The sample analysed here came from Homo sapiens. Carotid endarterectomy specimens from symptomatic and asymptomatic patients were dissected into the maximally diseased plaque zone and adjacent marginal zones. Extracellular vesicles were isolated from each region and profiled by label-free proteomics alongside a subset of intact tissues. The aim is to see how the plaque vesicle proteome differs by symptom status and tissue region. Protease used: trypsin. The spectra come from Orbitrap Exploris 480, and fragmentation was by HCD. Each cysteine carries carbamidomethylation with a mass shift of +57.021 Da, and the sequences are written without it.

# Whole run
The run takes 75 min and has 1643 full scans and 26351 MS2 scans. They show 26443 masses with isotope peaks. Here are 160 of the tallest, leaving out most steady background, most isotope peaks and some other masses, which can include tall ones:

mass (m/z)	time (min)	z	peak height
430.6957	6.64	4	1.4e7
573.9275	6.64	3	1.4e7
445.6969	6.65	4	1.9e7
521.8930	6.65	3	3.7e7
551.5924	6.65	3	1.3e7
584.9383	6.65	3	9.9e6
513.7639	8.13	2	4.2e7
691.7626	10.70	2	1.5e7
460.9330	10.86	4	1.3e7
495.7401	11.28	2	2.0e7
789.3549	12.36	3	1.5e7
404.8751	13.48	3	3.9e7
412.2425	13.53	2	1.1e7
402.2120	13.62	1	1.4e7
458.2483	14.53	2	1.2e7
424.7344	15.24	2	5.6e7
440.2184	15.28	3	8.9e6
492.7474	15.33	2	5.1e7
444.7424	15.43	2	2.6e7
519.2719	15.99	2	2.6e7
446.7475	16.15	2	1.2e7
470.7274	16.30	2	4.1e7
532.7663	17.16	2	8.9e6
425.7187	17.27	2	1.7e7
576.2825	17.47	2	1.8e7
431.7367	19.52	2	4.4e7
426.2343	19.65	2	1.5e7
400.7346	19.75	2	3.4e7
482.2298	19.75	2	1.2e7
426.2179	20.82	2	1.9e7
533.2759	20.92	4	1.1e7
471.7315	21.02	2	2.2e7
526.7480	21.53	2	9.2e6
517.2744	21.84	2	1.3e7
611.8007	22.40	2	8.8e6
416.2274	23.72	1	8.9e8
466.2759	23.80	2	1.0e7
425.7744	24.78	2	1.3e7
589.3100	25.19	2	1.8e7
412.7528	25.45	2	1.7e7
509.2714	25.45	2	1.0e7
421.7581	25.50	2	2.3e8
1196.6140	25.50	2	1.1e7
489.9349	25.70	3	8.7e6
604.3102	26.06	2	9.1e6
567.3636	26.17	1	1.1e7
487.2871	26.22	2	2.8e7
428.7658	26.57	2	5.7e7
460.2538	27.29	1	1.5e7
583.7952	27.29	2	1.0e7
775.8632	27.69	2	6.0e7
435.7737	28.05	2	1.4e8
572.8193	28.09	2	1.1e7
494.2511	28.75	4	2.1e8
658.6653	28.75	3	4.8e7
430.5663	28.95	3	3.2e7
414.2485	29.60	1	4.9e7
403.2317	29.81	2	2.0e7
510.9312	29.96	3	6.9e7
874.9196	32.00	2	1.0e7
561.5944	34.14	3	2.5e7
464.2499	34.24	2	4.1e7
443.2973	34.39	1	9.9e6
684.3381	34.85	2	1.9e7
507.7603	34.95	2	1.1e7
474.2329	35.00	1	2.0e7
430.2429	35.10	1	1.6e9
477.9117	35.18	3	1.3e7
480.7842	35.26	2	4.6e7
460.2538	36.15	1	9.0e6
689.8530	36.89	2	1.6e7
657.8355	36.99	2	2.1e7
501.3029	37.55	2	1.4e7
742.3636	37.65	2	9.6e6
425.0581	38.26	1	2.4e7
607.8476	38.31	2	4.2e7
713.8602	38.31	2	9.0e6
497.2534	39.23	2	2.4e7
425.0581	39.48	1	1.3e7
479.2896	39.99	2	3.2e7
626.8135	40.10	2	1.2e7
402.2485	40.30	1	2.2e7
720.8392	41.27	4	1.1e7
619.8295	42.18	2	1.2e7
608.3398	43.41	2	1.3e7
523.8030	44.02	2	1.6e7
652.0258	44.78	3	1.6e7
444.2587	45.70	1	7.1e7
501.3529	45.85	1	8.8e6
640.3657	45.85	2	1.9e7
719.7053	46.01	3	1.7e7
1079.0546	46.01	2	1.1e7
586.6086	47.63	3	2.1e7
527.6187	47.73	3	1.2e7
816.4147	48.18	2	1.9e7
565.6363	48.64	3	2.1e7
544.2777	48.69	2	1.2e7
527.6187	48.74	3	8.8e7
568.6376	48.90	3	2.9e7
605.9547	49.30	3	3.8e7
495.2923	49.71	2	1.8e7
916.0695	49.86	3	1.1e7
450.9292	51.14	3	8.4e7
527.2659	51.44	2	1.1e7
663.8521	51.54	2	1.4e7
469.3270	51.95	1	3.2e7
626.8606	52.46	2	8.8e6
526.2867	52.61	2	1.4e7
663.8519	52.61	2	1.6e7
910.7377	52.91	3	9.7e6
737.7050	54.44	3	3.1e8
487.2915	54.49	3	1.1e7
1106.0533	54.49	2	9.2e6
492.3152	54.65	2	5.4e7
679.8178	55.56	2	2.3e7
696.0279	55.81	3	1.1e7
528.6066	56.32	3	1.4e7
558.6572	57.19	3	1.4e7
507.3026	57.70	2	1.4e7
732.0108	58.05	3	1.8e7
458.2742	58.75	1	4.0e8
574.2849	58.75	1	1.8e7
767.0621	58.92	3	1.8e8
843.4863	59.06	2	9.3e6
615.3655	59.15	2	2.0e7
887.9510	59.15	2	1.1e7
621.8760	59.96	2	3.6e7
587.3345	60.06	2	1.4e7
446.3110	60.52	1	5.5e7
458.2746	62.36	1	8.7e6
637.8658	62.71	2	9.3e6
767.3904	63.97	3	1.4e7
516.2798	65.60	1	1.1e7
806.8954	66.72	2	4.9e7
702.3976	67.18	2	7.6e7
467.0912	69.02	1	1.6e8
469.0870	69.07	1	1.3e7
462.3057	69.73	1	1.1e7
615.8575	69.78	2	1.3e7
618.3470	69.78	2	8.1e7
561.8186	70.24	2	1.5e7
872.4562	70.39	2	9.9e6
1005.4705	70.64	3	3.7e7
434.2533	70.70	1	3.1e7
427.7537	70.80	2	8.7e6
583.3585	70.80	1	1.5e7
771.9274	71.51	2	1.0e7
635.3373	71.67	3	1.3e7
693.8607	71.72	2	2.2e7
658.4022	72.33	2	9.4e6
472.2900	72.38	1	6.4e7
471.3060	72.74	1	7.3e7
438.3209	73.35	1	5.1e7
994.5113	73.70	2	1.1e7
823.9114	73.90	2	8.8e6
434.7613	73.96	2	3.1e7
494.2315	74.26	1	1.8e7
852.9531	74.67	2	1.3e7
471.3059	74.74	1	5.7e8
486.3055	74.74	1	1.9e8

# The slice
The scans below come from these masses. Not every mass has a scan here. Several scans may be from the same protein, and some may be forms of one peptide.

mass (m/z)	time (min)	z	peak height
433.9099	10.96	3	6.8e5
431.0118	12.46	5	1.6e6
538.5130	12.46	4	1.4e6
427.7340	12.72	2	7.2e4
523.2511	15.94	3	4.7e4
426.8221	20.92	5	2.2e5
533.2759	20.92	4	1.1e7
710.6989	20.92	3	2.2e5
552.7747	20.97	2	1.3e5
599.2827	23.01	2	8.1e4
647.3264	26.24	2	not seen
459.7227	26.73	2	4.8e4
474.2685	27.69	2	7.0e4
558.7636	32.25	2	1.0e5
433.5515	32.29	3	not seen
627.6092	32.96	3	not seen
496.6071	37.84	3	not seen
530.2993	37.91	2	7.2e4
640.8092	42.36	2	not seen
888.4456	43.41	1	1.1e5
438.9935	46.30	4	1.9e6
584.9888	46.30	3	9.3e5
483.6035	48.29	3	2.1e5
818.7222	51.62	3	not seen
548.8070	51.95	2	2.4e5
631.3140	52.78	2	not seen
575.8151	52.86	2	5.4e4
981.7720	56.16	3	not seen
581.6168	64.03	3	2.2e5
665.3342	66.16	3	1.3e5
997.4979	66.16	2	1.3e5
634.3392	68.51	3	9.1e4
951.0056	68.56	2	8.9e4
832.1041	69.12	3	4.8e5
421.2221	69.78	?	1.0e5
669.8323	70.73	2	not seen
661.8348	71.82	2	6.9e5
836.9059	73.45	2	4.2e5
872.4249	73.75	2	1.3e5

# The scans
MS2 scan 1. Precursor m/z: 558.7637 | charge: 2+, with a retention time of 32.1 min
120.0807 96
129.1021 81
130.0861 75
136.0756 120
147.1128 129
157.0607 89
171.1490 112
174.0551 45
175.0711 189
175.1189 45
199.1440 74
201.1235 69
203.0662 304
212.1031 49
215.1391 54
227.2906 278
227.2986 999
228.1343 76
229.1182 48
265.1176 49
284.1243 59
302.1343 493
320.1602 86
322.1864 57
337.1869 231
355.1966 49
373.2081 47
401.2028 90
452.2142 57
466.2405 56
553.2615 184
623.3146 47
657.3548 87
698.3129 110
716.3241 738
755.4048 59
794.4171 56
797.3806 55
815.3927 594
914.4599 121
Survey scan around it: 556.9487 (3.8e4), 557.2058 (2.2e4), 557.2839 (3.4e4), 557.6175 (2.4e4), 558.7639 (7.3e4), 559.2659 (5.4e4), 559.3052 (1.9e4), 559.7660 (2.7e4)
Fragment annotation: 147.1128 is y1 | 337.1869 is y2 | 452.2142 is y3 | 553.2615 is y4 | 716.3241 is y5 | 815.3927 is y6 | 914.4599 is y7 | 203.0662 is b2 | 302.1343 is b3 | 401.2028 is b4 | 129.1021 is y1-18 | 130.0861 is y1-17 | 320.1602 is y2-17 | 698.3129 is y5-18 | 797.3806 is y6-18 | 284.1243 is b3-18 | 175.0711 is a2 | 373.2081 is a4 | 171.1490 is internal VV-28 | 199.1440 is internal VV | 265.1176 is internal YT | 136.0756 is Imm-Y
Candidate: SDVVYTDW(+3.99)K
Estimated confidence: strong, 90%
Lower-ranked matches: none

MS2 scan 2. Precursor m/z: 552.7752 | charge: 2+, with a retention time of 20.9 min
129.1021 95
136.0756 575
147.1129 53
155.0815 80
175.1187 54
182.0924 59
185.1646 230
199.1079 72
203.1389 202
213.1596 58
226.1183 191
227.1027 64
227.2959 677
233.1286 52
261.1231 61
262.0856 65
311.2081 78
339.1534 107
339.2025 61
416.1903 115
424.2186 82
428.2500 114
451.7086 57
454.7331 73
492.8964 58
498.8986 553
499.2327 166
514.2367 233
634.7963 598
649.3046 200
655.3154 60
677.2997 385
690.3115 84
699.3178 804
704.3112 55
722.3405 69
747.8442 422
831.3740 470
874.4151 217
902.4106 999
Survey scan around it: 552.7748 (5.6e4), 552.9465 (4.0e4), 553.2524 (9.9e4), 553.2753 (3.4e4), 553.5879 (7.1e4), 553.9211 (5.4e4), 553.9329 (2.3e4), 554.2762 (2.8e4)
Fragment annotation: 203.1389 is y2 | 428.2500 is y5 | 514.2367 is b4 | 677.2997 is b5 | 339.1534 is b5^2 | 831.3740 is b7 | 416.1903 is b7^2 | 902.4106 is b8 | 451.7086 is b8^2 | 649.3046 is a5 | 874.4151 is a8 | 226.1183 is internal PGA | 339.2025 is internal PGAI | 136.0756 is Imm-Y
Candidate: RDQNYPGAIA
Estimated confidence: weak, 60%
Lower-ranked matches: something unlisted [weak, 40%]

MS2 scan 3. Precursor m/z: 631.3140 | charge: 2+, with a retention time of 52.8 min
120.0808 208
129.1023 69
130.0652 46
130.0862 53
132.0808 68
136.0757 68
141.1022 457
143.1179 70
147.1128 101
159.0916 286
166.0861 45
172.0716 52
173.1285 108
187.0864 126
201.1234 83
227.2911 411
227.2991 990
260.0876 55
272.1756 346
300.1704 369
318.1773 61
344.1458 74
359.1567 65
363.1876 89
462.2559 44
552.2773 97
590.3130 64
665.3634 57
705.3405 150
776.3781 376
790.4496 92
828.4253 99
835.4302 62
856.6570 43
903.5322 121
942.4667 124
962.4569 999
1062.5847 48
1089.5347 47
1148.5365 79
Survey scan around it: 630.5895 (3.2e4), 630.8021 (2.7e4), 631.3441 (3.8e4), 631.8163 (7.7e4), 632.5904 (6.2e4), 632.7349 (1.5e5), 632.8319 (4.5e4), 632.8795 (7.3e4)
Fragment annotation: 147.1128 is y1 | 363.1876 is y3 | 462.2559 is y4 | 590.3130 is y5 | 705.3405 is y6 | 776.3781 is y7 | 962.4569 is y8 | 1148.5365 is y9 | 300.1704 is b2 | 129.1023 is y1-18 | 130.0862 is y1-17 | 272.1756 is a2 | 159.0916 is Imm-W
Candidate: LWWADQVSEK
Estimated confidence: very strong, 99%
Lower-ranked matches: none
Likely co-fragmented peptide: GNFNYIEFTR (2+), giving 172.0716 is b2 | 552.2773 is y4 | 665.3634 is y5 | 828.4253 is y6 | 942.4667 is y7 | 1089.5347 is y8

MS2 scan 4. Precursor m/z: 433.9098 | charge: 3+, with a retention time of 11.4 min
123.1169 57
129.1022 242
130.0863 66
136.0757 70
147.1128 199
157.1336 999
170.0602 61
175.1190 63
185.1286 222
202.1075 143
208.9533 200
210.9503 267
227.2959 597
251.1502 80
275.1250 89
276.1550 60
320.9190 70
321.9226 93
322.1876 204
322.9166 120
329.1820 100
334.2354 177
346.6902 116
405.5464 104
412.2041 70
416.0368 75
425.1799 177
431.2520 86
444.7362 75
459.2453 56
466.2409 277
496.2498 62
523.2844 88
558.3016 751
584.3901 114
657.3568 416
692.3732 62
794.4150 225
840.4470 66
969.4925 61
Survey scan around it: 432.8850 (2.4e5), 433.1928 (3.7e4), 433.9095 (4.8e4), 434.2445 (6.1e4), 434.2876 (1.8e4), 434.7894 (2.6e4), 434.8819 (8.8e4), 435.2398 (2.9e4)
Fragment annotation: 147.1128 is y1 | 276.1550 is y2 | 657.3568 is y6 | 329.1820 is y6^2 | 794.4150 is y7 | 466.2409 is y8^2 | 558.3016 is y10^2 | 185.1286 is b2 | 322.1876 is b6^2 | 129.1022 is y1-18 | 130.0863 is y1-17 | 157.1336 is a2 | 251.1502 is internal IH | 275.1250 is internal HH | 459.2453 is internal AIHH
Candidate: AIAIHHPNVAEK
Estimated confidence: very strong, 99%
Lower-ranked matches: none

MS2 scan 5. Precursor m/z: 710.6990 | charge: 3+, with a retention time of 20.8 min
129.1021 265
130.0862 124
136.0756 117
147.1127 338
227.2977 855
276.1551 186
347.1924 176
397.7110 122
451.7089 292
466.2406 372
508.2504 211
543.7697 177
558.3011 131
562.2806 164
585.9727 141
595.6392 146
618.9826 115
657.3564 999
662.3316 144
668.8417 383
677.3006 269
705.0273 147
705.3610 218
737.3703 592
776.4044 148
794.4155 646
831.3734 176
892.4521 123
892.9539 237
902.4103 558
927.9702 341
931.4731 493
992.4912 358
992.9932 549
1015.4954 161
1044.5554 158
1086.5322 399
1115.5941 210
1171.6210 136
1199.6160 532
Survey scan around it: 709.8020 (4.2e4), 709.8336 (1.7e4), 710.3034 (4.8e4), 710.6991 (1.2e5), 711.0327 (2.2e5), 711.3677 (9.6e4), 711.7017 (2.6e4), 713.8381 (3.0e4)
Relative to scan 4, the neutral mass is about 830.37 Da heavier. Shared peaks include scan 4's y1, y2, y6, y7, y8^2 and y10^2. Moved by the same mass, divided by the ion's charge: that scan's b2 to 1015.4954 (b9 here), b6^2 to 737.3703 (b13^2 here).
Fragment annotation: 147.1127 is y1 | 276.1551 is y2 | 347.1924 is y3 | 657.3564 is y6 | 794.4155 is y7 | 397.7110 is y7^2 | 931.4731 is y8 | 466.2406 is y8^2 | 1044.5554 is y9 | 1115.5941 is y10 | 558.3011 is y10^2 | 677.3006 is b5 | 831.3734 is b7 | 902.4103 is b8 | 451.7089 is b8^2 | 1015.4954 is b9 | 508.2504 is b9^2 | 1086.5322 is b10 | 543.7697 is b10^2 | 1199.6160 is b11 | 668.8417 is b12^2 | 737.3703 is b13^2 | 892.4521 is b16^2 | 927.9702 is b17^2 | 992.4912 is b18^2 | 129.1021 is y1-18 | 130.0862 is y1-17 | 776.4044 is y7-18 | 1171.6210 is a11 | 705.0273 is precursor-17^3 | 136.0756 is Imm-Y | 705.3610 is precursor-17^3 iso1 | 892.9539 is b16^2 iso1 | 992.9932 is b18^2 iso1
Candidate: RDQNYPGAIAIHHPNVAEK
Estimated confidence: very strong, 99%
Lower-ranked matches: none

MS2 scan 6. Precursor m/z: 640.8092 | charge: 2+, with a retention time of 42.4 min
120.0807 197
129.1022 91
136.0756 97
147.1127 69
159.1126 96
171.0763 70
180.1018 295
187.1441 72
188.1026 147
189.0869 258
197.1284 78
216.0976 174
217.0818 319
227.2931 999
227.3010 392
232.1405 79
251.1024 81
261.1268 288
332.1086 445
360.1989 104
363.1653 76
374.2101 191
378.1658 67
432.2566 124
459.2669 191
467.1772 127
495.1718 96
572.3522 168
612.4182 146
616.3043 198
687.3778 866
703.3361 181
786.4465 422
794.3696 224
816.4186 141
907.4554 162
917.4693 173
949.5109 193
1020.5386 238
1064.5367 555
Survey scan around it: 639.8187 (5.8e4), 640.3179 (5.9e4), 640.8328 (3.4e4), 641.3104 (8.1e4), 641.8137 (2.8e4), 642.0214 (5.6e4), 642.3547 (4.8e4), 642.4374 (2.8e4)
Fragment annotation: 232.1405 is y2 | 360.1989 is y3 | 459.2669 is y4 | 572.3522 is y5 | 687.3778 is y6 | 786.4465 is y7 | 949.5109 is y8 | 1064.5367 is y9 | 217.0818 is b2 | 332.1086 is b3 | 495.1718 is b4 | 189.0869 is a2 | 467.1772 is a4 | 378.1658 is internal DYV | 136.0756 is Imm-Y
Candidate: SEDYVDIVQGR
Estimated confidence: very strong, 99%
Lower-ranked matches: none

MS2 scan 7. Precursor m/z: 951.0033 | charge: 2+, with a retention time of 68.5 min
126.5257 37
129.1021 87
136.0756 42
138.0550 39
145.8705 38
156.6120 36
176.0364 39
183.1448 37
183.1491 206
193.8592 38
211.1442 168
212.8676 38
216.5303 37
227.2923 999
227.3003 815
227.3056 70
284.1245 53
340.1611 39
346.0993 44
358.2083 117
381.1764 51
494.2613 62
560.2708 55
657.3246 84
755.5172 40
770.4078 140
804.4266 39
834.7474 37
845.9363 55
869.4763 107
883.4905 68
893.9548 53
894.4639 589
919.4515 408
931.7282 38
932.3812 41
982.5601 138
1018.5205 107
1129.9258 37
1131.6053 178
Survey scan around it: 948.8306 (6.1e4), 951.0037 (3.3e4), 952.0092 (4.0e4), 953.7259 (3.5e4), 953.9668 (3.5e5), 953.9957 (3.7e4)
Fragment annotation: 358.2083 is y3 | 919.4515 is y8 | 1018.5205 is y9 | 1131.6053 is y10 | 845.9363 is y15^2 | 894.4639 is y16^2 | 211.1442 is b2 | 494.2613 is b5 | 657.3246 is b6 | 770.4078 is b7 | 883.4905 is b8 | 982.5601 is b9 | 129.1021 is y1-18 | 183.1491 is a2 | 284.1245 is internal PGE | 381.1764 is internal PPGE | 560.2708 is internal PGEYI | 136.0756 is Imm-Y
Candidate: LPPGEYILVPSTFEPNK
Estimated confidence: very strong, 99%
Lower-ranked matches: none

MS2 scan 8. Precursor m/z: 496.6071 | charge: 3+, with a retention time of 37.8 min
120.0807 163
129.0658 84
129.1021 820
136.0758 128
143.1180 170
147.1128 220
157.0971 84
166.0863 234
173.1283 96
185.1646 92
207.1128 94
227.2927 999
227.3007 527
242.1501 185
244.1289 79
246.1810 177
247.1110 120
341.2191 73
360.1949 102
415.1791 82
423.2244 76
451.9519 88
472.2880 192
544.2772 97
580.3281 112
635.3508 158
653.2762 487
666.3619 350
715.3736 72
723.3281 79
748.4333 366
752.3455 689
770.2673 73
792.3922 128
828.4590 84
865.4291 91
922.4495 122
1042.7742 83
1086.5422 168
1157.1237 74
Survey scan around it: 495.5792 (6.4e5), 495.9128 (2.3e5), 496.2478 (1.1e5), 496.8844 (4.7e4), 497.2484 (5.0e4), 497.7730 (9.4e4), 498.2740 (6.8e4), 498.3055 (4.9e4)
Fragment annotation: 147.1128 is y1 | 246.1810 is y2 | 666.3619 is y12^2 | 157.0971 is b2 | 244.1289 is b3 | 715.3736 is b7 | 828.4590 is b8 | 129.1021 is a2 | 415.1791 is internal AIDD
Candidate: GVSIRSDIAIDDVK
Estimated confidence: strong, 90%
Lower-ranked matches: none
Likely co-fragmented peptide: AGLVDDFEK (2+), giving 129.0658 is b2 | 242.1501 is b3 | 341.2191 is b4 | 423.2244 is y3 | 653.2762 is y5 | 752.3455 is y6 | 865.4291 is y7 | 922.4495 is y8

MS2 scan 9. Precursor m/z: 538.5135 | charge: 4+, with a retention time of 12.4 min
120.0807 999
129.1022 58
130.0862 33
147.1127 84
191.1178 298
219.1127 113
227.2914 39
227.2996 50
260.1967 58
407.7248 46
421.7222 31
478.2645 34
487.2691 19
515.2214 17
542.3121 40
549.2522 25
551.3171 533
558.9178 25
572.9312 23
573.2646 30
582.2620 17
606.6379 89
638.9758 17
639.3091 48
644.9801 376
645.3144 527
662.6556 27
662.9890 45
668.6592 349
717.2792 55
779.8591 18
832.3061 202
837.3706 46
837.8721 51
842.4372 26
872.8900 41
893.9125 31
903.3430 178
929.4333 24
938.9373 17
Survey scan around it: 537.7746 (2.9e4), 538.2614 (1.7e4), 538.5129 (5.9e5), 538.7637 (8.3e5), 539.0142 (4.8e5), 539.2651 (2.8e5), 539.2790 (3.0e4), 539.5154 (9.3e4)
Fragment annotation: 147.1127 is y1 | 260.1967 is y2 | 551.3171 is y9^2 | 606.6379 is y15^3 | 644.9801 is y16^3 | 668.6592 is y17^3 | 219.1127 is b2 | 129.1022 is y1-18 | 130.0862 is y1-17 | 542.3121 is y9-18^2 | 191.1178 is a2 | 515.2214 is internal DQDR | 120.0807 is Imm-F | 645.3144 is y16^3 iso1
Candidate: FADSDQDRDPHRLNSHLK
Estimated confidence: strong, 90%
Lower-ranked matches: none

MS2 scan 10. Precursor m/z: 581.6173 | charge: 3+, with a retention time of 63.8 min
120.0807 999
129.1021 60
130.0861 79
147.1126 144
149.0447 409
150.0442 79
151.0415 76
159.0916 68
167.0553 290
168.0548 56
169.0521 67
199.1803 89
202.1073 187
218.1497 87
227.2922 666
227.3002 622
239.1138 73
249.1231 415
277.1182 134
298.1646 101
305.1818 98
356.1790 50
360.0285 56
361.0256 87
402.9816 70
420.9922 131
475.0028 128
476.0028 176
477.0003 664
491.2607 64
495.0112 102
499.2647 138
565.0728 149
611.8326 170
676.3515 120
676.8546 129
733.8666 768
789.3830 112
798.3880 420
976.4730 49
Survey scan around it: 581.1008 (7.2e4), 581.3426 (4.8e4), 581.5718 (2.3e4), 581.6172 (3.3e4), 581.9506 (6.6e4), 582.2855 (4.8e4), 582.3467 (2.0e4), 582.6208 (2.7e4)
Fragment annotation: 147.1126 is y1 | 218.1497 is y2 | 305.1818 is y3 | 491.2607 is y4 | 611.8326 is y10^2 | 676.3515 is y11^2 | 733.8666 is y12^2 | 798.3880 is y13^2 | 277.1182 is b2 | 129.1021 is y1-18 | 130.0861 is y1-17 | 789.3830 is y13-18^2 | 249.1231 is a2 | 120.0807 is Imm-F | 159.0916 is Imm-W | 676.8546 is y11^2 iso1
Candidate: FEDESFDRLLWSAK
Estimated confidence: very strong, 99%
Lower-ranked matches: none

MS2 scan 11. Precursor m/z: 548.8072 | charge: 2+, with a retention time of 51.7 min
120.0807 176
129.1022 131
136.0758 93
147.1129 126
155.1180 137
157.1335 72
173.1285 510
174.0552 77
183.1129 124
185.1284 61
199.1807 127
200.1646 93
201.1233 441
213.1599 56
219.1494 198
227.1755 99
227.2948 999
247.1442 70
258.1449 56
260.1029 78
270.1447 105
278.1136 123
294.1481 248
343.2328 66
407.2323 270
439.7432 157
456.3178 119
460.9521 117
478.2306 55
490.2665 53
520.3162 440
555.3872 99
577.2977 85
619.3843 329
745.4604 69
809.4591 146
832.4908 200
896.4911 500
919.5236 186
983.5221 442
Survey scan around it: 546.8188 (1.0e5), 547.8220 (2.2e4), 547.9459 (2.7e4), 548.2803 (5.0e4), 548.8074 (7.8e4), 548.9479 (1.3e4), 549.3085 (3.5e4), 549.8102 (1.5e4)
Fragment annotation: 147.1129 is y1 | 294.1481 is y2 | 407.2323 is y3 | 520.3162 is y4 | 619.3843 is y5 | 809.4591 is y6 | 896.4911 is y7 | 983.5221 is y8 | 201.1233 is b2 | 478.2306 is b4 | 577.2977 is b5 | 129.1022 is y1-18 | 343.2328 is y3-64 | 456.3178 is y4-64 | 555.3872 is y5-64 | 745.4604 is y6-64 | 832.4908 is y7-64 | 439.7432 is y7-18^2 | 919.5236 is y8-64 | 183.1129 is b2-18 | 270.1447 is b3-18 | 173.1285 is a2 | 199.1807 is internal LL-28 | 213.1599 is internal VL | 227.1755 is internal LL | 260.1029 is internal SW(+3.99)-18 | 278.1136 is internal SW(+3.99) | 490.2665 is internal SW(+3.99)VL
Candidate: LSSW(+3.99)VLLM(+15.99)K
Estimated confidence: strong, 90%
Lower-ranked matches: none

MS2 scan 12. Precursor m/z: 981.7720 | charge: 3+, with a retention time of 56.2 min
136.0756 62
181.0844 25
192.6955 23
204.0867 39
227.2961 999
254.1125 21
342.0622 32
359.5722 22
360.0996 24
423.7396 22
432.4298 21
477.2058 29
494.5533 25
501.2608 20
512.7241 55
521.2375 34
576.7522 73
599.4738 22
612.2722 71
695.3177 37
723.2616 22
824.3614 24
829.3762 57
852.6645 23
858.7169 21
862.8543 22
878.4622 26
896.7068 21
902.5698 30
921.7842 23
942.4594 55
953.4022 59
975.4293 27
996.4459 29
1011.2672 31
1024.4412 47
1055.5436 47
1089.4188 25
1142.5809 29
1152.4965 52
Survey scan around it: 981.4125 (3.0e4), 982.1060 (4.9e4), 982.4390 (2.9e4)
Fragment annotation: 829.3762 is y7 | 942.4594 is y8 | 1055.5436 is y9 | 1142.5809 is y10 | 695.3177 is b5 | 824.3614 is b6 | 953.4022 is b7 | 477.2058 is b7^2 | 1024.4412 is b8 | 512.7241 is b8^2 | 1152.4965 is b9 | 576.7522 is b9^2 | 612.2722 is b10^2 | 878.4622 is y8-64 | 996.4459 is a8 | 136.0756 is Imm-Y
Candidate: RM(+15.99)VEYEEAQAYADDNSLLFM(+15.99)ETSAK
Estimated confidence: strong, 90%
Lower-ranked matches: none

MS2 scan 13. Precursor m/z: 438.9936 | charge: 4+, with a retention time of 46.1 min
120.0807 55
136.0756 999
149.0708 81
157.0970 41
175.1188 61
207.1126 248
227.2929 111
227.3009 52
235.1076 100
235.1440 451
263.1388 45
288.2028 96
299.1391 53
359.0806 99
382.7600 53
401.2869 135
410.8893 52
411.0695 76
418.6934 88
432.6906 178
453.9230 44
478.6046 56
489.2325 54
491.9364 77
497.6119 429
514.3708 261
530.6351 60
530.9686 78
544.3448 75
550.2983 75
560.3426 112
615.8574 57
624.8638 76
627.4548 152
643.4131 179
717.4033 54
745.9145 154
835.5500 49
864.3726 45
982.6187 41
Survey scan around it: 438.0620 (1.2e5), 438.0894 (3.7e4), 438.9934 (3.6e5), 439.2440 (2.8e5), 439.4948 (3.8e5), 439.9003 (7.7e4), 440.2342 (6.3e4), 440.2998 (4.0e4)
Fragment annotation: 175.1188 is y1 | 288.2028 is y2 | 401.2869 is y3 | 514.3708 is y4 | 627.4548 is y5 | 382.7600 is y6^2 | 835.5500 is y7 | 982.6187 is y8 | 560.3426 is y9^2 | 624.8638 is y10^2 | 717.4033 is y12^2 | 478.6046 is y12^3 | 745.9145 is y13^2 | 497.6119 is y13^3 | 530.6351 is y14^3 | 263.1388 is b2 | 615.8574 is y10-18^2 | 235.1440 is a2 | 157.0970 is internal VG | 120.0807 is Imm-F | 136.0756 is Imm-Y | 530.9686 is y14^3 iso1
Candidate: YVGGQEHFAHLLILR
Estimated confidence: very strong, 99%
Lower-ranked matches: none

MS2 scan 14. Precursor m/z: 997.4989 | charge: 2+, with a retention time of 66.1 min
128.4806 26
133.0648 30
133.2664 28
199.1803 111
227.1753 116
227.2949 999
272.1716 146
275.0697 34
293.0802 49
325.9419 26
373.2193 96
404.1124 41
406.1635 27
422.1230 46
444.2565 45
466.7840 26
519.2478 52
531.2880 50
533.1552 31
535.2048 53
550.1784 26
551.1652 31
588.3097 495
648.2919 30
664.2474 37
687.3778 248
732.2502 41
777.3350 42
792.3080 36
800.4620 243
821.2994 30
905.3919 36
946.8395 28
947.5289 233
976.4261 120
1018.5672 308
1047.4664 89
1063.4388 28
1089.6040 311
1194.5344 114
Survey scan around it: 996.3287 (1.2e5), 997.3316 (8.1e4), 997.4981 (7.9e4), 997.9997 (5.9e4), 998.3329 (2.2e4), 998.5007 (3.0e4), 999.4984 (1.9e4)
Fragment annotation: 272.1716 is y2 | 373.2193 is y3 | 444.2565 is y4 | 531.2880 is y5 | 588.3097 is y6 | 687.3778 is y7 | 800.4620 is y8 | 947.5289 is y9 | 1018.5672 is y10 | 1089.6040 is y11 | 227.1753 is b2 | 519.2478 is b4 | 648.2919 is b5 | 777.3350 is b6 | 905.3919 is b7 | 976.4261 is b8 | 1047.4664 is b9 | 1194.5344 is b10 | 199.1803 is a2 | 275.0697 is internal EM(+31.99)-18 | 293.0802 is internal EM(+31.99) | 404.1124 is internal EM(+31.99)E-18 | 406.1635 is internal LEM(+31.99) | 422.1230 is internal EM(+31.99)E | 535.2048 is internal LEM(+31.99)E | 550.1784 is internal M(+31.99)EEQ | 551.1652 is internal EM(+31.99)EE
Candidate: LLEM(+31.99)EEQAAFLVGSATPR
Estimated confidence: strong, 90%
Lower-ranked matches: none

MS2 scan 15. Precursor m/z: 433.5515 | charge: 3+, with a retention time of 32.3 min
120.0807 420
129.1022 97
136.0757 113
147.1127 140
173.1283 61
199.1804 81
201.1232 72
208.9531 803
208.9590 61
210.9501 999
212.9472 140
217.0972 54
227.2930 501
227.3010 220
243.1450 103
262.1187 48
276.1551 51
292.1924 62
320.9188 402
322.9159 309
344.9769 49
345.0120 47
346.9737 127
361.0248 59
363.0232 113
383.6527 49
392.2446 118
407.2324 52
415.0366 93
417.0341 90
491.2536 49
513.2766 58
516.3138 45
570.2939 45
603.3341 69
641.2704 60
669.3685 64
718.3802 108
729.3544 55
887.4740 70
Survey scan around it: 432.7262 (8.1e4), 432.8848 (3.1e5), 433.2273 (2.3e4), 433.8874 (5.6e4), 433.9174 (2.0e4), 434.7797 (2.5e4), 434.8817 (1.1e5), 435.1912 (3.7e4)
Fragment annotation: 147.1127 is y1 | 407.2324 is y3 | 570.2939 is y4 | 513.2766 is b5 | 729.3544 is b7 | 129.1022 is y1-18 | 136.0757 is Imm-Y
Candidate: AGRDLTDYLM(+15.99)K
Estimated confidence: moderate, 75%
Lower-ranked matches: something unlisted [very weak, 25%]

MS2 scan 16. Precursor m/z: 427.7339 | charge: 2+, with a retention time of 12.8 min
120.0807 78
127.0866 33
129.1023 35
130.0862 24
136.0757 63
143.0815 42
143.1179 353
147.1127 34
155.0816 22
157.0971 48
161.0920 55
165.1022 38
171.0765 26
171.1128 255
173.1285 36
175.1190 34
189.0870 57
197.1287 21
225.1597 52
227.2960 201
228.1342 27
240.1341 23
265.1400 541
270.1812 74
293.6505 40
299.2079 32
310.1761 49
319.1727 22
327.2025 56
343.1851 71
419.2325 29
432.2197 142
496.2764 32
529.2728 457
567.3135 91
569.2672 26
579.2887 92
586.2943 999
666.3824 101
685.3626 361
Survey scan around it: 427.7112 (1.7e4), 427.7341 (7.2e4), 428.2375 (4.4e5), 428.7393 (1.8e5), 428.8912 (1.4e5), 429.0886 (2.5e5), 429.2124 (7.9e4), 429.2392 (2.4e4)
Fragment annotation: 147.1127 is y1 | 310.1761 is y2 | 496.2764 is y4 | 567.3135 is y5 | 666.3824 is y6 | 189.0870 is b2 | 129.1023 is y1-18 | 130.0862 is y1-17 | 171.0765 is b2-18 | 161.0920 is a2 | 136.0757 is Imm-Y
Candidate: STVASVYK
Estimated confidence: strong, 85%
Lower-ranked matches: something unlisted [very weak, 15%]

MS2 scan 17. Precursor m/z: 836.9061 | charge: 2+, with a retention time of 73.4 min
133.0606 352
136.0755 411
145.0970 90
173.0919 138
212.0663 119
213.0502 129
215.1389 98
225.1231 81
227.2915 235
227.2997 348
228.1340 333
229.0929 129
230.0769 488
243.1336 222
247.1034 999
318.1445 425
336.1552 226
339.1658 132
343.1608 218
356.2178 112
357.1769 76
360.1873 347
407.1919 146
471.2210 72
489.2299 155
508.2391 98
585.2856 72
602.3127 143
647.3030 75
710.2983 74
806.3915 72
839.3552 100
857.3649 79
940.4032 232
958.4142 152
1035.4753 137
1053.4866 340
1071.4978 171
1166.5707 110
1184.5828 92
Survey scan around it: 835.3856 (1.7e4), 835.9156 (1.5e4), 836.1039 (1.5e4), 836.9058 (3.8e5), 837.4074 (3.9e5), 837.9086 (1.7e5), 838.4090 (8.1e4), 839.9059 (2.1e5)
Fragment annotation: 133.0606 is y1 | 247.1034 is y2 | 360.1873 is y3 | 489.2299 is y4 | 602.3127 is y5 | 173.0919 is b2 | 336.1552 is b3 | 407.1919 is b4 | 508.2391 is b5 | 710.2983 is b7 | 857.3649 is b8 | 958.4142 is b9 | 1071.4978 is b10 | 1184.5828 is b11 | 229.0929 is y2-18 | 230.0769 is y2-17 | 343.1608 is y3-17 | 471.2210 is y4-18 | 585.2856 is y5-17 | 318.1445 is b3-18 | 839.3552 is b8-18 | 940.4032 is b9-18 | 1053.4866 is b10-18 | 1166.5707 is b11-18 | 145.0970 is a2 | 215.1389 is internal TL | 225.1231 is internal LE-18 | 228.1340 is internal LN | 243.1336 is internal LE | 339.1658 is internal ELN-18 | 356.2178 is internal LLE | 357.1769 is internal ELN | 136.0755 is Imm-Y
Candidate: ATYATSDFTLLELNN
Estimated confidence: very strong, 99%
Lower-ranked matches: none

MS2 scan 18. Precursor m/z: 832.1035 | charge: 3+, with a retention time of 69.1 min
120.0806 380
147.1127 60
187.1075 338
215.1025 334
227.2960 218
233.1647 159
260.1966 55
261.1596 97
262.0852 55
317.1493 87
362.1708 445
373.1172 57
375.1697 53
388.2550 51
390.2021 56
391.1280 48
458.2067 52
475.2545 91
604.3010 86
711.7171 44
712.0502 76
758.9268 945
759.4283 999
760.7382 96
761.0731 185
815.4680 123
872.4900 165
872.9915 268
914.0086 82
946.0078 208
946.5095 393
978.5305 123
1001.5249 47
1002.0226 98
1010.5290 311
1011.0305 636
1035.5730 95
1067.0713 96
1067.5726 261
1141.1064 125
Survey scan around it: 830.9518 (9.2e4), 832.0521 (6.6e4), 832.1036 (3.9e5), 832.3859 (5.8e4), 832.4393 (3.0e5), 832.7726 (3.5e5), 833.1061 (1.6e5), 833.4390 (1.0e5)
Fragment annotation: 147.1127 is y1 | 260.1966 is y2 | 388.2550 is y3 | 815.4680 is y7 | 758.9268 is y13^2 | 872.4900 is y15^2 | 946.0078 is y16^2 | 1010.5290 is y17^2 | 1067.0713 is y18^2 | 711.7171 is y18^3 | 760.7382 is y19^3 | 215.1025 is b2 | 362.1708 is b3 | 475.2545 is b4 | 604.3010 is b5 | 914.0086 is y16-64^2 | 978.5305 is y17-64^2 | 1001.5249 is y17-18^2 | 1002.0226 is y17-17^2 | 187.1075 is a2 | 233.1647 is internal FL-28 | 261.1596 is internal FL | 262.0852 is internal M(+15.99)N | 373.1172 is internal EM(+15.99)N-18 | 375.1697 is internal M(+15.99)NI | 390.2021 is internal FLE | 391.1280 is internal EM(+15.99)N | 120.0806 is Imm-F | 712.0502 is y18^3 iso1 | 759.4283 is y13^2 iso1 | 761.0731 is y19^3 iso1 | 872.9915 is y15^2 iso1 | 946.5095 is y16^2 iso1 | 1011.0305 is y17^2 iso1
Candidate: DVFLEM(+15.99)NIPYSVVRGEQIQLK
Estimated confidence: very strong, 99%
Lower-ranked matches: none

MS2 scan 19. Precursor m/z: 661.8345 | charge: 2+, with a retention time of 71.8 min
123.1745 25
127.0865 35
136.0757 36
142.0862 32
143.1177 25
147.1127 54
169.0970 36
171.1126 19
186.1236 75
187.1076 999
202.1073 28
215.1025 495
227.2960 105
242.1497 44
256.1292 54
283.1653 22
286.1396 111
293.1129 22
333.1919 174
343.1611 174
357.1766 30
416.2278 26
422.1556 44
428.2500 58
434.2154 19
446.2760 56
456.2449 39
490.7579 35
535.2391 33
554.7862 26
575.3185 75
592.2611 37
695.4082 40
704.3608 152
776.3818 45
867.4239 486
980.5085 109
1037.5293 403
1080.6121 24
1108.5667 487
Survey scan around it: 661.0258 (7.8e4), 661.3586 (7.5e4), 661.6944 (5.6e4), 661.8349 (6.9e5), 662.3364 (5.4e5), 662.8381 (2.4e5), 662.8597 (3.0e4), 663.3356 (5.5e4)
Fragment annotation: 147.1127 is y1 | 333.1919 is y2 | 446.2760 is y3 | 575.3185 is y4 | 704.3608 is y5 | 867.4239 is y6 | 434.2154 is y6^2 | 980.5085 is y7 | 490.7579 is y7^2 | 1037.5293 is y8 | 1108.5667 is y9 | 554.7862 is y9^2 | 215.1025 is b2 | 286.1396 is b3 | 343.1611 is b4 | 456.2449 is b5 | 187.1076 is a2 | 428.2500 is a5 | 143.1177 is internal VA-28 | 171.1126 is internal VA | 242.1497 is internal AGL | 293.1129 is internal YE | 422.1556 is internal YEE | 535.2391 is internal LYEE | 136.0757 is Imm-Y
Candidate: DVAGLYEEIWK
Estimated confidence: very strong, 99%
Lower-ranked matches: none

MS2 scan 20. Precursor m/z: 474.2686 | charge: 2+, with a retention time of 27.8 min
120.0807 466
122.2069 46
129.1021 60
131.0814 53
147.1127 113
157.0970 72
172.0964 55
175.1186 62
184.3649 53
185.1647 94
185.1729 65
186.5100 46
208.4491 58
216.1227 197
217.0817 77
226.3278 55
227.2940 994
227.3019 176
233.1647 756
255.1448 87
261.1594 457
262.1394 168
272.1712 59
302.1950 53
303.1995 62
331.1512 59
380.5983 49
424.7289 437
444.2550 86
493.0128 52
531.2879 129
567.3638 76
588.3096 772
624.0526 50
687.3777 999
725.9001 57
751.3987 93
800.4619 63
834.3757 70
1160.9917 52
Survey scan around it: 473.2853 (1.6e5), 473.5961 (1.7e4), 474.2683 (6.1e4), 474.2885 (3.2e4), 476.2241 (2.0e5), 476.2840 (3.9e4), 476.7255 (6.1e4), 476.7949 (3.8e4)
Against scan 14, the neutral mass is about 1046.46 Da lighter. Recurring here: that scan's y2, y4, y5, y6, y7 and y8.
Fragment annotation: 175.1186 is y1 | 272.1712 is y2 | 444.2550 is y4 | 531.2879 is y5 | 588.3096 is y6 | 687.3777 is y7 | 800.4619 is y8 | 261.1594 is b2 | 255.1448 is y2-17 | 233.1647 is a2 | 129.1021 is internal VG-28 | 157.0970 is internal VG | 120.0807 is Imm-F
Candidate: FLVGSATPR
Estimated confidence: very strong, 99%
Lower-ranked matches: none

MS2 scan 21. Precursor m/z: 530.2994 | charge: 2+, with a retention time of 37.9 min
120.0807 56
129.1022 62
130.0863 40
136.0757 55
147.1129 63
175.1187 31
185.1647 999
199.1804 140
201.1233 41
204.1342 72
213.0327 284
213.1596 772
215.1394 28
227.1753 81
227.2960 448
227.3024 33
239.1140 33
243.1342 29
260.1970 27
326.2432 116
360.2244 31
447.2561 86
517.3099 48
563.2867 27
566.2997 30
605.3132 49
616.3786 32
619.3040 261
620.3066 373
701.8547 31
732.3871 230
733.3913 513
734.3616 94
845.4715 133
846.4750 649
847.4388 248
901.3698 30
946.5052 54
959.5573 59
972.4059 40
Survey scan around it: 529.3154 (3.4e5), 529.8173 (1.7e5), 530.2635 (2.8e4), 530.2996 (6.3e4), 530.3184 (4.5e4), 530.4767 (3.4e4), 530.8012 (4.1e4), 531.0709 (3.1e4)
Fragment annotation: 147.1129 is y1 | 260.1970 is y2 | 605.3132 is y5 | 734.3616 is y6 | 847.4388 is y7 | 946.5052 is y8 | 213.1596 is b2 | 326.2432 is b3 | 129.1022 is y1-18 | 130.0863 is y1-17 | 185.1647 is a2
Candidate: LVIEDTELK
Estimated confidence: very strong, 99%
Lower-ranked matches: none

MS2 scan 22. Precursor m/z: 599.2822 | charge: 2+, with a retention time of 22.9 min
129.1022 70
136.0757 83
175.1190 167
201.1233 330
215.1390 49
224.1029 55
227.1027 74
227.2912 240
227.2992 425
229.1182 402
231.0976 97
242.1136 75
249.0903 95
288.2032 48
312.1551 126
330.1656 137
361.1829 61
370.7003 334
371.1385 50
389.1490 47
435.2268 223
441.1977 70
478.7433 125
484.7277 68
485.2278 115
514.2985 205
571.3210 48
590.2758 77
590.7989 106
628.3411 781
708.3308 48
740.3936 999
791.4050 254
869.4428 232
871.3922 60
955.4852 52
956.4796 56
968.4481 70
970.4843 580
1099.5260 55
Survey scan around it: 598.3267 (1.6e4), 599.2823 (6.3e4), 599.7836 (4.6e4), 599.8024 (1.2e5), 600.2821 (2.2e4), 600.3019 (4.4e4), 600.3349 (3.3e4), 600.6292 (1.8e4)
Fragment annotation: 175.1190 is y1 | 361.1829 is y3 | 628.3411 is y6 | 791.4050 is y7 | 242.1136 is b3-18 | 389.1490 is b4-18 | 590.2758 is precursor-18^2 | 136.0757 is Imm-Y
Candidate: GTTM(+15.99)YPGIADR
Estimated confidence: strong, 85%
Lower-ranked matches: something unlisted [very weak, 15%]

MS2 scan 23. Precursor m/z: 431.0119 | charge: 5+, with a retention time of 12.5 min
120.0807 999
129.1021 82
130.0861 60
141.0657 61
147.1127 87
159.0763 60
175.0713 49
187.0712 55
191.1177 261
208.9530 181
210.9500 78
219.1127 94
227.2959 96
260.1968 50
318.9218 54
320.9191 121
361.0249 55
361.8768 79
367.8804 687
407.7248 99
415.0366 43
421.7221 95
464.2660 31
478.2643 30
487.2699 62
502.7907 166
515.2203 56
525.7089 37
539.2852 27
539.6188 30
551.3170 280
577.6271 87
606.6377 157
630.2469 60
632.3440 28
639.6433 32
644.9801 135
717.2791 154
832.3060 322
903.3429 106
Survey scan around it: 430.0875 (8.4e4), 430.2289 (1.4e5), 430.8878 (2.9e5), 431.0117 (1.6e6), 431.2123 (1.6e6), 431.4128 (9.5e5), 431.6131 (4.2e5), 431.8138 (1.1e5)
Same neutral mass as scan 9, in a different charge state and at about the same time. The peaks in common include that scan's b2, y1, y2, y9^2, y15^3 and y16^3.
Fragment annotation: 147.1127 is y1 | 260.1968 is y2 | 502.7907 is y8^2 | 551.3170 is y9^2 | 367.8804 is y9^3 | 539.2852 is y13^3 | 577.6271 is y14^3 | 606.6377 is y15^3 | 644.9801 is y16^3 | 219.1127 is b2 | 525.7089 is b9^2 | 129.1021 is y1-18 | 130.0861 is y1-17 | 191.1177 is a2 | 159.0763 is internal AD-28 | 187.0712 is internal AD | 515.2203 is internal DQDR | 120.0807 is Imm-F | 539.6188 is y13^3 iso1
Candidate: FADSDQDRDPHRLNSHLK
Estimated confidence: strong, 90%
Lower-ranked matches: none

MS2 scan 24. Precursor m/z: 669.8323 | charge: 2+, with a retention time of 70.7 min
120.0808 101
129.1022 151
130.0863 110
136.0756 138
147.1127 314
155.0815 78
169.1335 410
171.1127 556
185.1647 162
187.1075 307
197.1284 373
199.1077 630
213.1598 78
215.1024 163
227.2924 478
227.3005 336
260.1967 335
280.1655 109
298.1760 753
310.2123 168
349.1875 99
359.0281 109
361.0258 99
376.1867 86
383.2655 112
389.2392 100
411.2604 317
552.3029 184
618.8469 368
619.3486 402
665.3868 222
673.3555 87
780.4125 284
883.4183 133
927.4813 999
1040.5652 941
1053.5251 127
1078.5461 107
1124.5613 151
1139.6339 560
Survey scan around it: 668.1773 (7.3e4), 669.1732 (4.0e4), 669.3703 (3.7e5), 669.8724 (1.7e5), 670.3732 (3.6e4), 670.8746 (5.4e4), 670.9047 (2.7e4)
Fragment annotation: 147.1127 is y1 | 349.1875 is y2 | 883.4183 is y6 | 1053.5251 is y8 | 1124.5613 is y9 | 215.1024 is b2 | 129.1022 is y1-18 | 130.0863 is y1-17 | 187.1075 is a2 | 136.0756 is Imm-Y
Candidate: DVAGLYEEIW(+15.99)K
Estimated confidence: weak, 40%
Lower-ranked matches: something unlisted [weak, 60%]

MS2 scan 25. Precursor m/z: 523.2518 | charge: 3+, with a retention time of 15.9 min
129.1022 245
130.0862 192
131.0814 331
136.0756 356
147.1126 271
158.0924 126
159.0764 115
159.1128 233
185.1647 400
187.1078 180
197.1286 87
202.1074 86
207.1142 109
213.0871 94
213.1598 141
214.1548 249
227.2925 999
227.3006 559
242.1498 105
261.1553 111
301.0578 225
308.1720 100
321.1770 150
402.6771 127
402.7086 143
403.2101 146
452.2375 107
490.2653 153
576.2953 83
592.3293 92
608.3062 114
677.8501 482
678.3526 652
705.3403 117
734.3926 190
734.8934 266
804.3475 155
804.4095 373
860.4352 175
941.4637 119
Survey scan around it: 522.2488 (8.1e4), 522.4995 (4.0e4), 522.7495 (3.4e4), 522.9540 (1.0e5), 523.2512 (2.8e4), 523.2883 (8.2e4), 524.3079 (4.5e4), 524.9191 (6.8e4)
Fragment annotation: 147.1126 is y1 | 608.3062 is y5 | 705.3403 is y12^2 | 159.0764 is b2 | 129.1022 is y1-18 | 130.0862 is y1-17 | 131.0814 is a2 | 136.0756 is Imm-Y
Candidate: SAGIHETTYNSIM(+15.99)K
Estimated confidence: weak, 60%
Lower-ranked matches: something unlisted [weak, 40%]

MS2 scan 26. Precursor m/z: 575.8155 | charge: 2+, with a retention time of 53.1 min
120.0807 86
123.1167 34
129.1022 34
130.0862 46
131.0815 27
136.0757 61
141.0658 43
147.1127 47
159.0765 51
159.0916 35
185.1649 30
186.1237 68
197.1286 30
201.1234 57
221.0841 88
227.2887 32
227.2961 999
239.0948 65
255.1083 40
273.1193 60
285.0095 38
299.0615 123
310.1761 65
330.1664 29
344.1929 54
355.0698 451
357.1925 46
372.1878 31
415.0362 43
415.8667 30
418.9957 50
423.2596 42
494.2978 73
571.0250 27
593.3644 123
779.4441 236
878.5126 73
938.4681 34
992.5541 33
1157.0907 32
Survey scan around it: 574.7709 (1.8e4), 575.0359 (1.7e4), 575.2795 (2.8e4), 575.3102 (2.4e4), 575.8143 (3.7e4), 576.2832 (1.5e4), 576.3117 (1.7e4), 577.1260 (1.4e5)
Fragment annotation: 147.1127 is y1 | 310.1761 is y2 | 423.2596 is y3 | 494.2978 is y4 | 593.3644 is y5 | 779.4441 is y6 | 878.5126 is y7 | 992.5541 is y8 | 159.0765 is b2 | 273.1193 is b3 | 372.1878 is b4 | 129.1022 is y1-18 | 130.0862 is y1-17 | 141.0658 is b2-18 | 255.1083 is b3-18 | 131.0815 is a2 | 344.1929 is a4 | 357.1925 is internal WVA | 136.0757 is Imm-Y | 159.0916 is Imm-W
Candidate: GTNVWVALYK
Estimated confidence: very strong, 99%
Lower-ranked matches: none

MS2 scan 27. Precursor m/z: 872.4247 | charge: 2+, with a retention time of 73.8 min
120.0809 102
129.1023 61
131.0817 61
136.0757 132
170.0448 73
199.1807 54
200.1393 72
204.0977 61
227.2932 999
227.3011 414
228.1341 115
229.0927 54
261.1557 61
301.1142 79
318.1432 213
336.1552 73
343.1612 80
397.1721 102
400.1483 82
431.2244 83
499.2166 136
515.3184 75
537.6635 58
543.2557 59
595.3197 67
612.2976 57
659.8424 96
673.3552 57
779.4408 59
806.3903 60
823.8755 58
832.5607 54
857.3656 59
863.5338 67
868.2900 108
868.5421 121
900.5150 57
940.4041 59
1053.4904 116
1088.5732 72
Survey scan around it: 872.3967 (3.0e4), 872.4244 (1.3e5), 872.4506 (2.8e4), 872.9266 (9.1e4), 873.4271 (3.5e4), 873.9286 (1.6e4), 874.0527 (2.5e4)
Compared with scan 17, the neutral mass is about 71.04 Da heavier. The peaks in common include scan 17's b3 and b8. Moved by the same mass: scan 17's y1 to 204.0977 (y2 here), y2 to 318.1432 (y3 here), y3 to 431.2244 (y4 here), y5 to 673.3552 (y6 here).
Fragment annotation: 204.0977 is y2 | 318.1432 is y3 | 431.2244 is y4 | 673.3552 is y6 | 336.1552 is b3 | 857.3656 is b8 | 301.1142 is y3-17 | 940.4041 is b9-18 | 1053.4904 is b10-18 | 120.0809 is Imm-F | 136.0757 is Imm-Y
Candidate: ATYATSDFTLLELNNA
Estimated confidence: strong, 90%
Lower-ranked matches: none

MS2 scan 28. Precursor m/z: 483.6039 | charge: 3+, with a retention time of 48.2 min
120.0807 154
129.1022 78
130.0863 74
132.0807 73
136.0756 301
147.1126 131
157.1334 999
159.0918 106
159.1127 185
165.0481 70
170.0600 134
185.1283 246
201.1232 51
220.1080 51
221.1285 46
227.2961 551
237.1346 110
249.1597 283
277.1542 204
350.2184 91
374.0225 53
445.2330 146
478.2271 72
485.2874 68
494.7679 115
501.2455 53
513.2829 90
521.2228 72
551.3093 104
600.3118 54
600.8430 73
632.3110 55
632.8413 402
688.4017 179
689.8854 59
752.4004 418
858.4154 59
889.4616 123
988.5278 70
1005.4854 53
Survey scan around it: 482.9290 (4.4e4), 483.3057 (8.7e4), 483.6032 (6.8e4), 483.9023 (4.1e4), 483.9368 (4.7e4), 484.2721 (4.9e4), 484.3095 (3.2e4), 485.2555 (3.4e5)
Fragment annotation: 147.1126 is y1 | 752.4004 is y6 | 889.4616 is y7 | 445.2330 is y7^2 | 988.5278 is y8 | 494.7679 is y8^2 | 551.3093 is y9^2 | 632.8413 is y10^2 | 185.1283 is b2 | 129.1022 is y1-18 | 130.0863 is y1-17 | 688.4017 is y6-64 | 600.8430 is y10-64^2 | 157.1334 is a2 | 237.1346 is internal VH | 249.1597 is internal LY-28 | 277.1542 is internal LY | 350.2184 is internal IVH | 513.2829 is internal YIVH | 120.0807 is Imm-F | 136.0756 is Imm-Y
Candidate: ALYIVHPTM(+15.99)FIK
Estimated confidence: very strong, 99%
Lower-ranked matches: none

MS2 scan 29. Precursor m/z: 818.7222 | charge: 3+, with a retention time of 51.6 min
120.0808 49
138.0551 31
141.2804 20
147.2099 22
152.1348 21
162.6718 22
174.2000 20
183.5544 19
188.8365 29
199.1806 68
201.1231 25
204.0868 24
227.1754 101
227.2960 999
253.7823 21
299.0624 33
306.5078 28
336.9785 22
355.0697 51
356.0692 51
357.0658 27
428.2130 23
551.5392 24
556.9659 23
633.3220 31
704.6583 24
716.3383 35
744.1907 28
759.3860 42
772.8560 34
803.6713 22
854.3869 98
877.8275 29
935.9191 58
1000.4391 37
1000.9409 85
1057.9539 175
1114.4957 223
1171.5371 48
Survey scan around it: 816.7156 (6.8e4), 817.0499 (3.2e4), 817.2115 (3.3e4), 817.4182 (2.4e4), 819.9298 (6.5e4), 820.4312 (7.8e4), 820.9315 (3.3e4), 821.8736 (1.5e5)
Fragment annotation: 759.3860 is y7 | 772.8560 is y14^2 | 854.3869 is y15^2 | 935.9191 is y16^2 | 1000.4391 is y17^2 | 1057.9539 is y18^2 | 1114.4957 is y19^2 | 227.1754 is b2 | 199.1806 is a2 | 428.2130 is internal EGLQ | 1000.9409 is y17^2 iso1
Candidate: LLIDEYYNEEGLQN(+0.98)GEGQRGR
Estimated confidence: moderate, 80%
Lower-ranked matches: LLIDEYYN(+0.98)EEGLQNGEGQRGR [very weak, 5%]; something unlisted [very weak, 15%]

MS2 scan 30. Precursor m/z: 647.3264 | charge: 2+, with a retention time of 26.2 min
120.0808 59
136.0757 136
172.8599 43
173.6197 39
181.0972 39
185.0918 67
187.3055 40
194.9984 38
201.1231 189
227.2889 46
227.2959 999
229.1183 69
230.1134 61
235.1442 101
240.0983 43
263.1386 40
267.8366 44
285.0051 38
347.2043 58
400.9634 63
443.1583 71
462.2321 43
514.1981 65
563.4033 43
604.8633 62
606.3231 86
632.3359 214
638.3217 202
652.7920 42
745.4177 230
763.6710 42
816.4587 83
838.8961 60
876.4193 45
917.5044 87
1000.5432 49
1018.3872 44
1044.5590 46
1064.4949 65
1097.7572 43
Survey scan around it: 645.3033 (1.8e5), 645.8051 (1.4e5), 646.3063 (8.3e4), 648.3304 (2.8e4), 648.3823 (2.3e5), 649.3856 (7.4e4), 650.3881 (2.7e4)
Fragment annotation: 347.2043 is y3 | 462.2321 is y4 | 632.3359 is y6 | 745.4177 is y7 | 816.4587 is y8 | 917.5044 is y9 | 230.1134 is b2 | 1000.5432 is y10-64 | 638.3217 is precursor-18^2
Candidate: QTM(+15.99)TALGIDTAR
Estimated confidence: very strong, 99%
Lower-ranked matches: none

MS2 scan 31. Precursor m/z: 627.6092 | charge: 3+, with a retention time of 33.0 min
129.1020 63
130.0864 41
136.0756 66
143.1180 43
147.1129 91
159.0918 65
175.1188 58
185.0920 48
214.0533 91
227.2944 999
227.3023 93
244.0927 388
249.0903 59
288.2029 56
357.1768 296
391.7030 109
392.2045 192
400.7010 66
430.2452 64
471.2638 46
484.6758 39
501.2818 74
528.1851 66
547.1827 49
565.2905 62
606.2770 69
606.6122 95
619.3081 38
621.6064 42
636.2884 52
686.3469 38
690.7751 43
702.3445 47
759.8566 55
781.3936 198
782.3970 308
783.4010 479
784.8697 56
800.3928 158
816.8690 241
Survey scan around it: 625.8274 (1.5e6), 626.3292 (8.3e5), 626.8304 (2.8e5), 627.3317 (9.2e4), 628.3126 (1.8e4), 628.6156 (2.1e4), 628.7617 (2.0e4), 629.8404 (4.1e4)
Fragment annotation: 147.1129 is y1 | 430.2452 is y3 | 501.2818 is y4 | 800.3928 is y7 | 400.7010 is y7^2 | 816.8690 is y14^2 | 249.0903 is b2 | 484.6758 is b8^2 | 690.7751 is b12^2 | 129.1020 is y1-18 | 130.0864 is y1-17 | 784.8697 is y14-64^2 | 185.0920 is b2-64 | 606.2770 is precursor-64^3 | 621.6064 is precursor-18^3 | 159.0918 is Imm-W | 606.6122 is precursor-64^3 iso1
Candidate: TM(+15.99)DDM(+15.99)GREIPSDAPWK
Estimated confidence: strong, 90%
Lower-ranked matches: none

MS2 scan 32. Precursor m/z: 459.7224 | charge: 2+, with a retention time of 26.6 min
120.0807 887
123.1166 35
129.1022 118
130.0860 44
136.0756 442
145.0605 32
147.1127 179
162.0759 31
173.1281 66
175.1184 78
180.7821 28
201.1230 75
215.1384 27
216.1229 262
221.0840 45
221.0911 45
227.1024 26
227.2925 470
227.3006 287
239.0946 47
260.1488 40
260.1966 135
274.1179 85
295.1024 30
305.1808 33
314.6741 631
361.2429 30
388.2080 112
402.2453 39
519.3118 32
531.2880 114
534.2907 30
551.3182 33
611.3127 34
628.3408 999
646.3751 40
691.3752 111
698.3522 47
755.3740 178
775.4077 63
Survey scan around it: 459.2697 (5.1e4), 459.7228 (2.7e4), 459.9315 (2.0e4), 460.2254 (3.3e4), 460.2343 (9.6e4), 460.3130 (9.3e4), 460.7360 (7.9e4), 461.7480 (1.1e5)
Fragment annotation: 147.1127 is y1 | 260.1966 is y2 | 361.2429 is y3 | 551.3182 is y4 | 698.3522 is y5 | 755.3740 is y6 | 221.0911 is b2 | 129.1022 is y1-18 | 130.0860 is y1-17 | 534.2907 is y4-17 | 691.3752 is y6-64 | 136.0756 is Imm-Y
Candidate: YGM(+15.99)W(+3.99)TIK
Estimated confidence: moderate, 75%
Lower-ranked matches: something unlisted [very weak, 25%]

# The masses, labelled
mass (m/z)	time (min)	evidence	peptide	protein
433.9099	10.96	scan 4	AIAIHHPNVAEK	Protease 1 (P15636) of Achromobacter lyticus, a contaminant
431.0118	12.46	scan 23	FADSDQDRDPHRLNSHLK	CAV2
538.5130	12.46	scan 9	FADSDQDRDPHRLNSHLK	CAV2
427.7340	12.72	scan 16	STVASVYK	PON1
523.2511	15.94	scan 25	SAGIHETTYNSIM(+15.99)K (uncertain)	ACTA2 (or a close relative), if the peptide is right
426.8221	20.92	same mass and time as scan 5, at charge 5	RDQNYPGAIAIHHPNVAEK	Protease 1 (P15636) of Achromobacter lyticus, a contaminant
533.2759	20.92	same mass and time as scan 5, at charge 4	RDQNYPGAIAIHHPNVAEK	Protease 1 (P15636) of Achromobacter lyticus, a contaminant
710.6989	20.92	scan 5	RDQNYPGAIAIHHPNVAEK	Protease 1 (P15636) of Achromobacter lyticus, a contaminant
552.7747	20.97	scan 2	RDQNYPGAIA (uncertain)	Protease 1 (P15636) of Achromobacter lyticus, a contaminant, if the peptide is right
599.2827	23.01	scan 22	GTTM(+15.99)YPGIADR	ACTA2 (or a close relative)
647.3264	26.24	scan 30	QTM(+15.99)TALGIDTAR	ITGA1
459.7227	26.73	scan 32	YGM(+15.99)W(+3.99)TIK (uncertain)	C5, if the peptide is right
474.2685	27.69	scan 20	FLVGSATPR	AOC3
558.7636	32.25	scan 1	SDVVYTDW(+3.99)K	ORM1
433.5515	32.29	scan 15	AGRDLTDYLM(+15.99)K (uncertain)	ACTA2 (or a close relative), if the peptide is right
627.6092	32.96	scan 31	TM(+15.99)DDM(+15.99)GREIPSDAPWK	MAOB
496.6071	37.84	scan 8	GVSIRSDIAIDDVK	MAMDC2
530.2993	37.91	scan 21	LVIEDTELK	CAP1
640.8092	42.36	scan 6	SEDYVDIVQGR	PLOD1
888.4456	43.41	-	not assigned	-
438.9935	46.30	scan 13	YVGGQEHFAHLLILR	ORM1
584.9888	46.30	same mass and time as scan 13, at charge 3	YVGGQEHFAHLLILR	ORM1
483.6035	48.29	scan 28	ALYIVHPTM(+15.99)FIK	ARHGAP1
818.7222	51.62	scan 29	LLIDEYYNEEGLQN(+0.98)GEGQRGR (site uncertain)	EPB42
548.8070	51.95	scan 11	LSSW(+3.99)VLLM(+15.99)K	SERPINA1
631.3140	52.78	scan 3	LWWADQVSEK	LRP1
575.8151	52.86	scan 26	GTNVWVALYK	COL8A2
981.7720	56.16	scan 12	RM(+15.99)VEYEEAQAYADDNSLLFM(+15.99)ETSAK	RAB5B
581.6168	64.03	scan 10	FEDESFDRLLWSAK	MAMDC2
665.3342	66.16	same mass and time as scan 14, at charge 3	LLEM(+31.99)EEQAAFLVGSATPR	AOC3
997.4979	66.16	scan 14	LLEM(+31.99)EEQAAFLVGSATPR	AOC3
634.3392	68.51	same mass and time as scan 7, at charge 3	LPPGEYILVPSTFEPNK	CAPN2
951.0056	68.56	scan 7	LPPGEYILVPSTFEPNK	CAPN2
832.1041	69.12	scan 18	DVFLEM(+15.99)NIPYSVVRGEQIQLK	C5
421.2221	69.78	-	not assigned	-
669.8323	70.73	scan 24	DVAGLYEEIW(+15.99)K (only a guess)	MAMDC2, if the peptide is right
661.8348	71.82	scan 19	DVAGLYEEIWK	MAMDC2
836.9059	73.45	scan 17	ATYATSDFTLLELNN	Protease 1 (P15636) of Achromobacter lyticus, a contaminant
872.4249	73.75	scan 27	ATYATSDFTLLELNNA	Protease 1 (P15636) of Achromobacter lyticus, a contaminant

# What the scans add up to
- Scans 1 and 13: 2 peptides of Alpha-1-acid glycoprotein 1 (ORM1, P02763). These scans cover residues 109-123 and 171-179 of its 201 residues.
- Scans 4, 5, 17 and 27: 4 peptides of Protease 1 (P15636, Achromobacter lyticus), a common contaminant. These scans cover residues 312-327 and 342-360 of its 653 residues. Scan 2 may belong here too.
- Scans 8, 10 and 19: 3 peptides of MAM domain-containing protein 2 (MAMDC2, Q7Z304). These scans cover residues 106-119, 267-277 and 645-658 of its 686 residues. Scan 24 may belong here too.
- Scans 14 and 20: 2 peptides of Amine oxidase [copper-containing] 3 (AOC3, Q16853). These scans cover residues 568-585 of its 763 residues.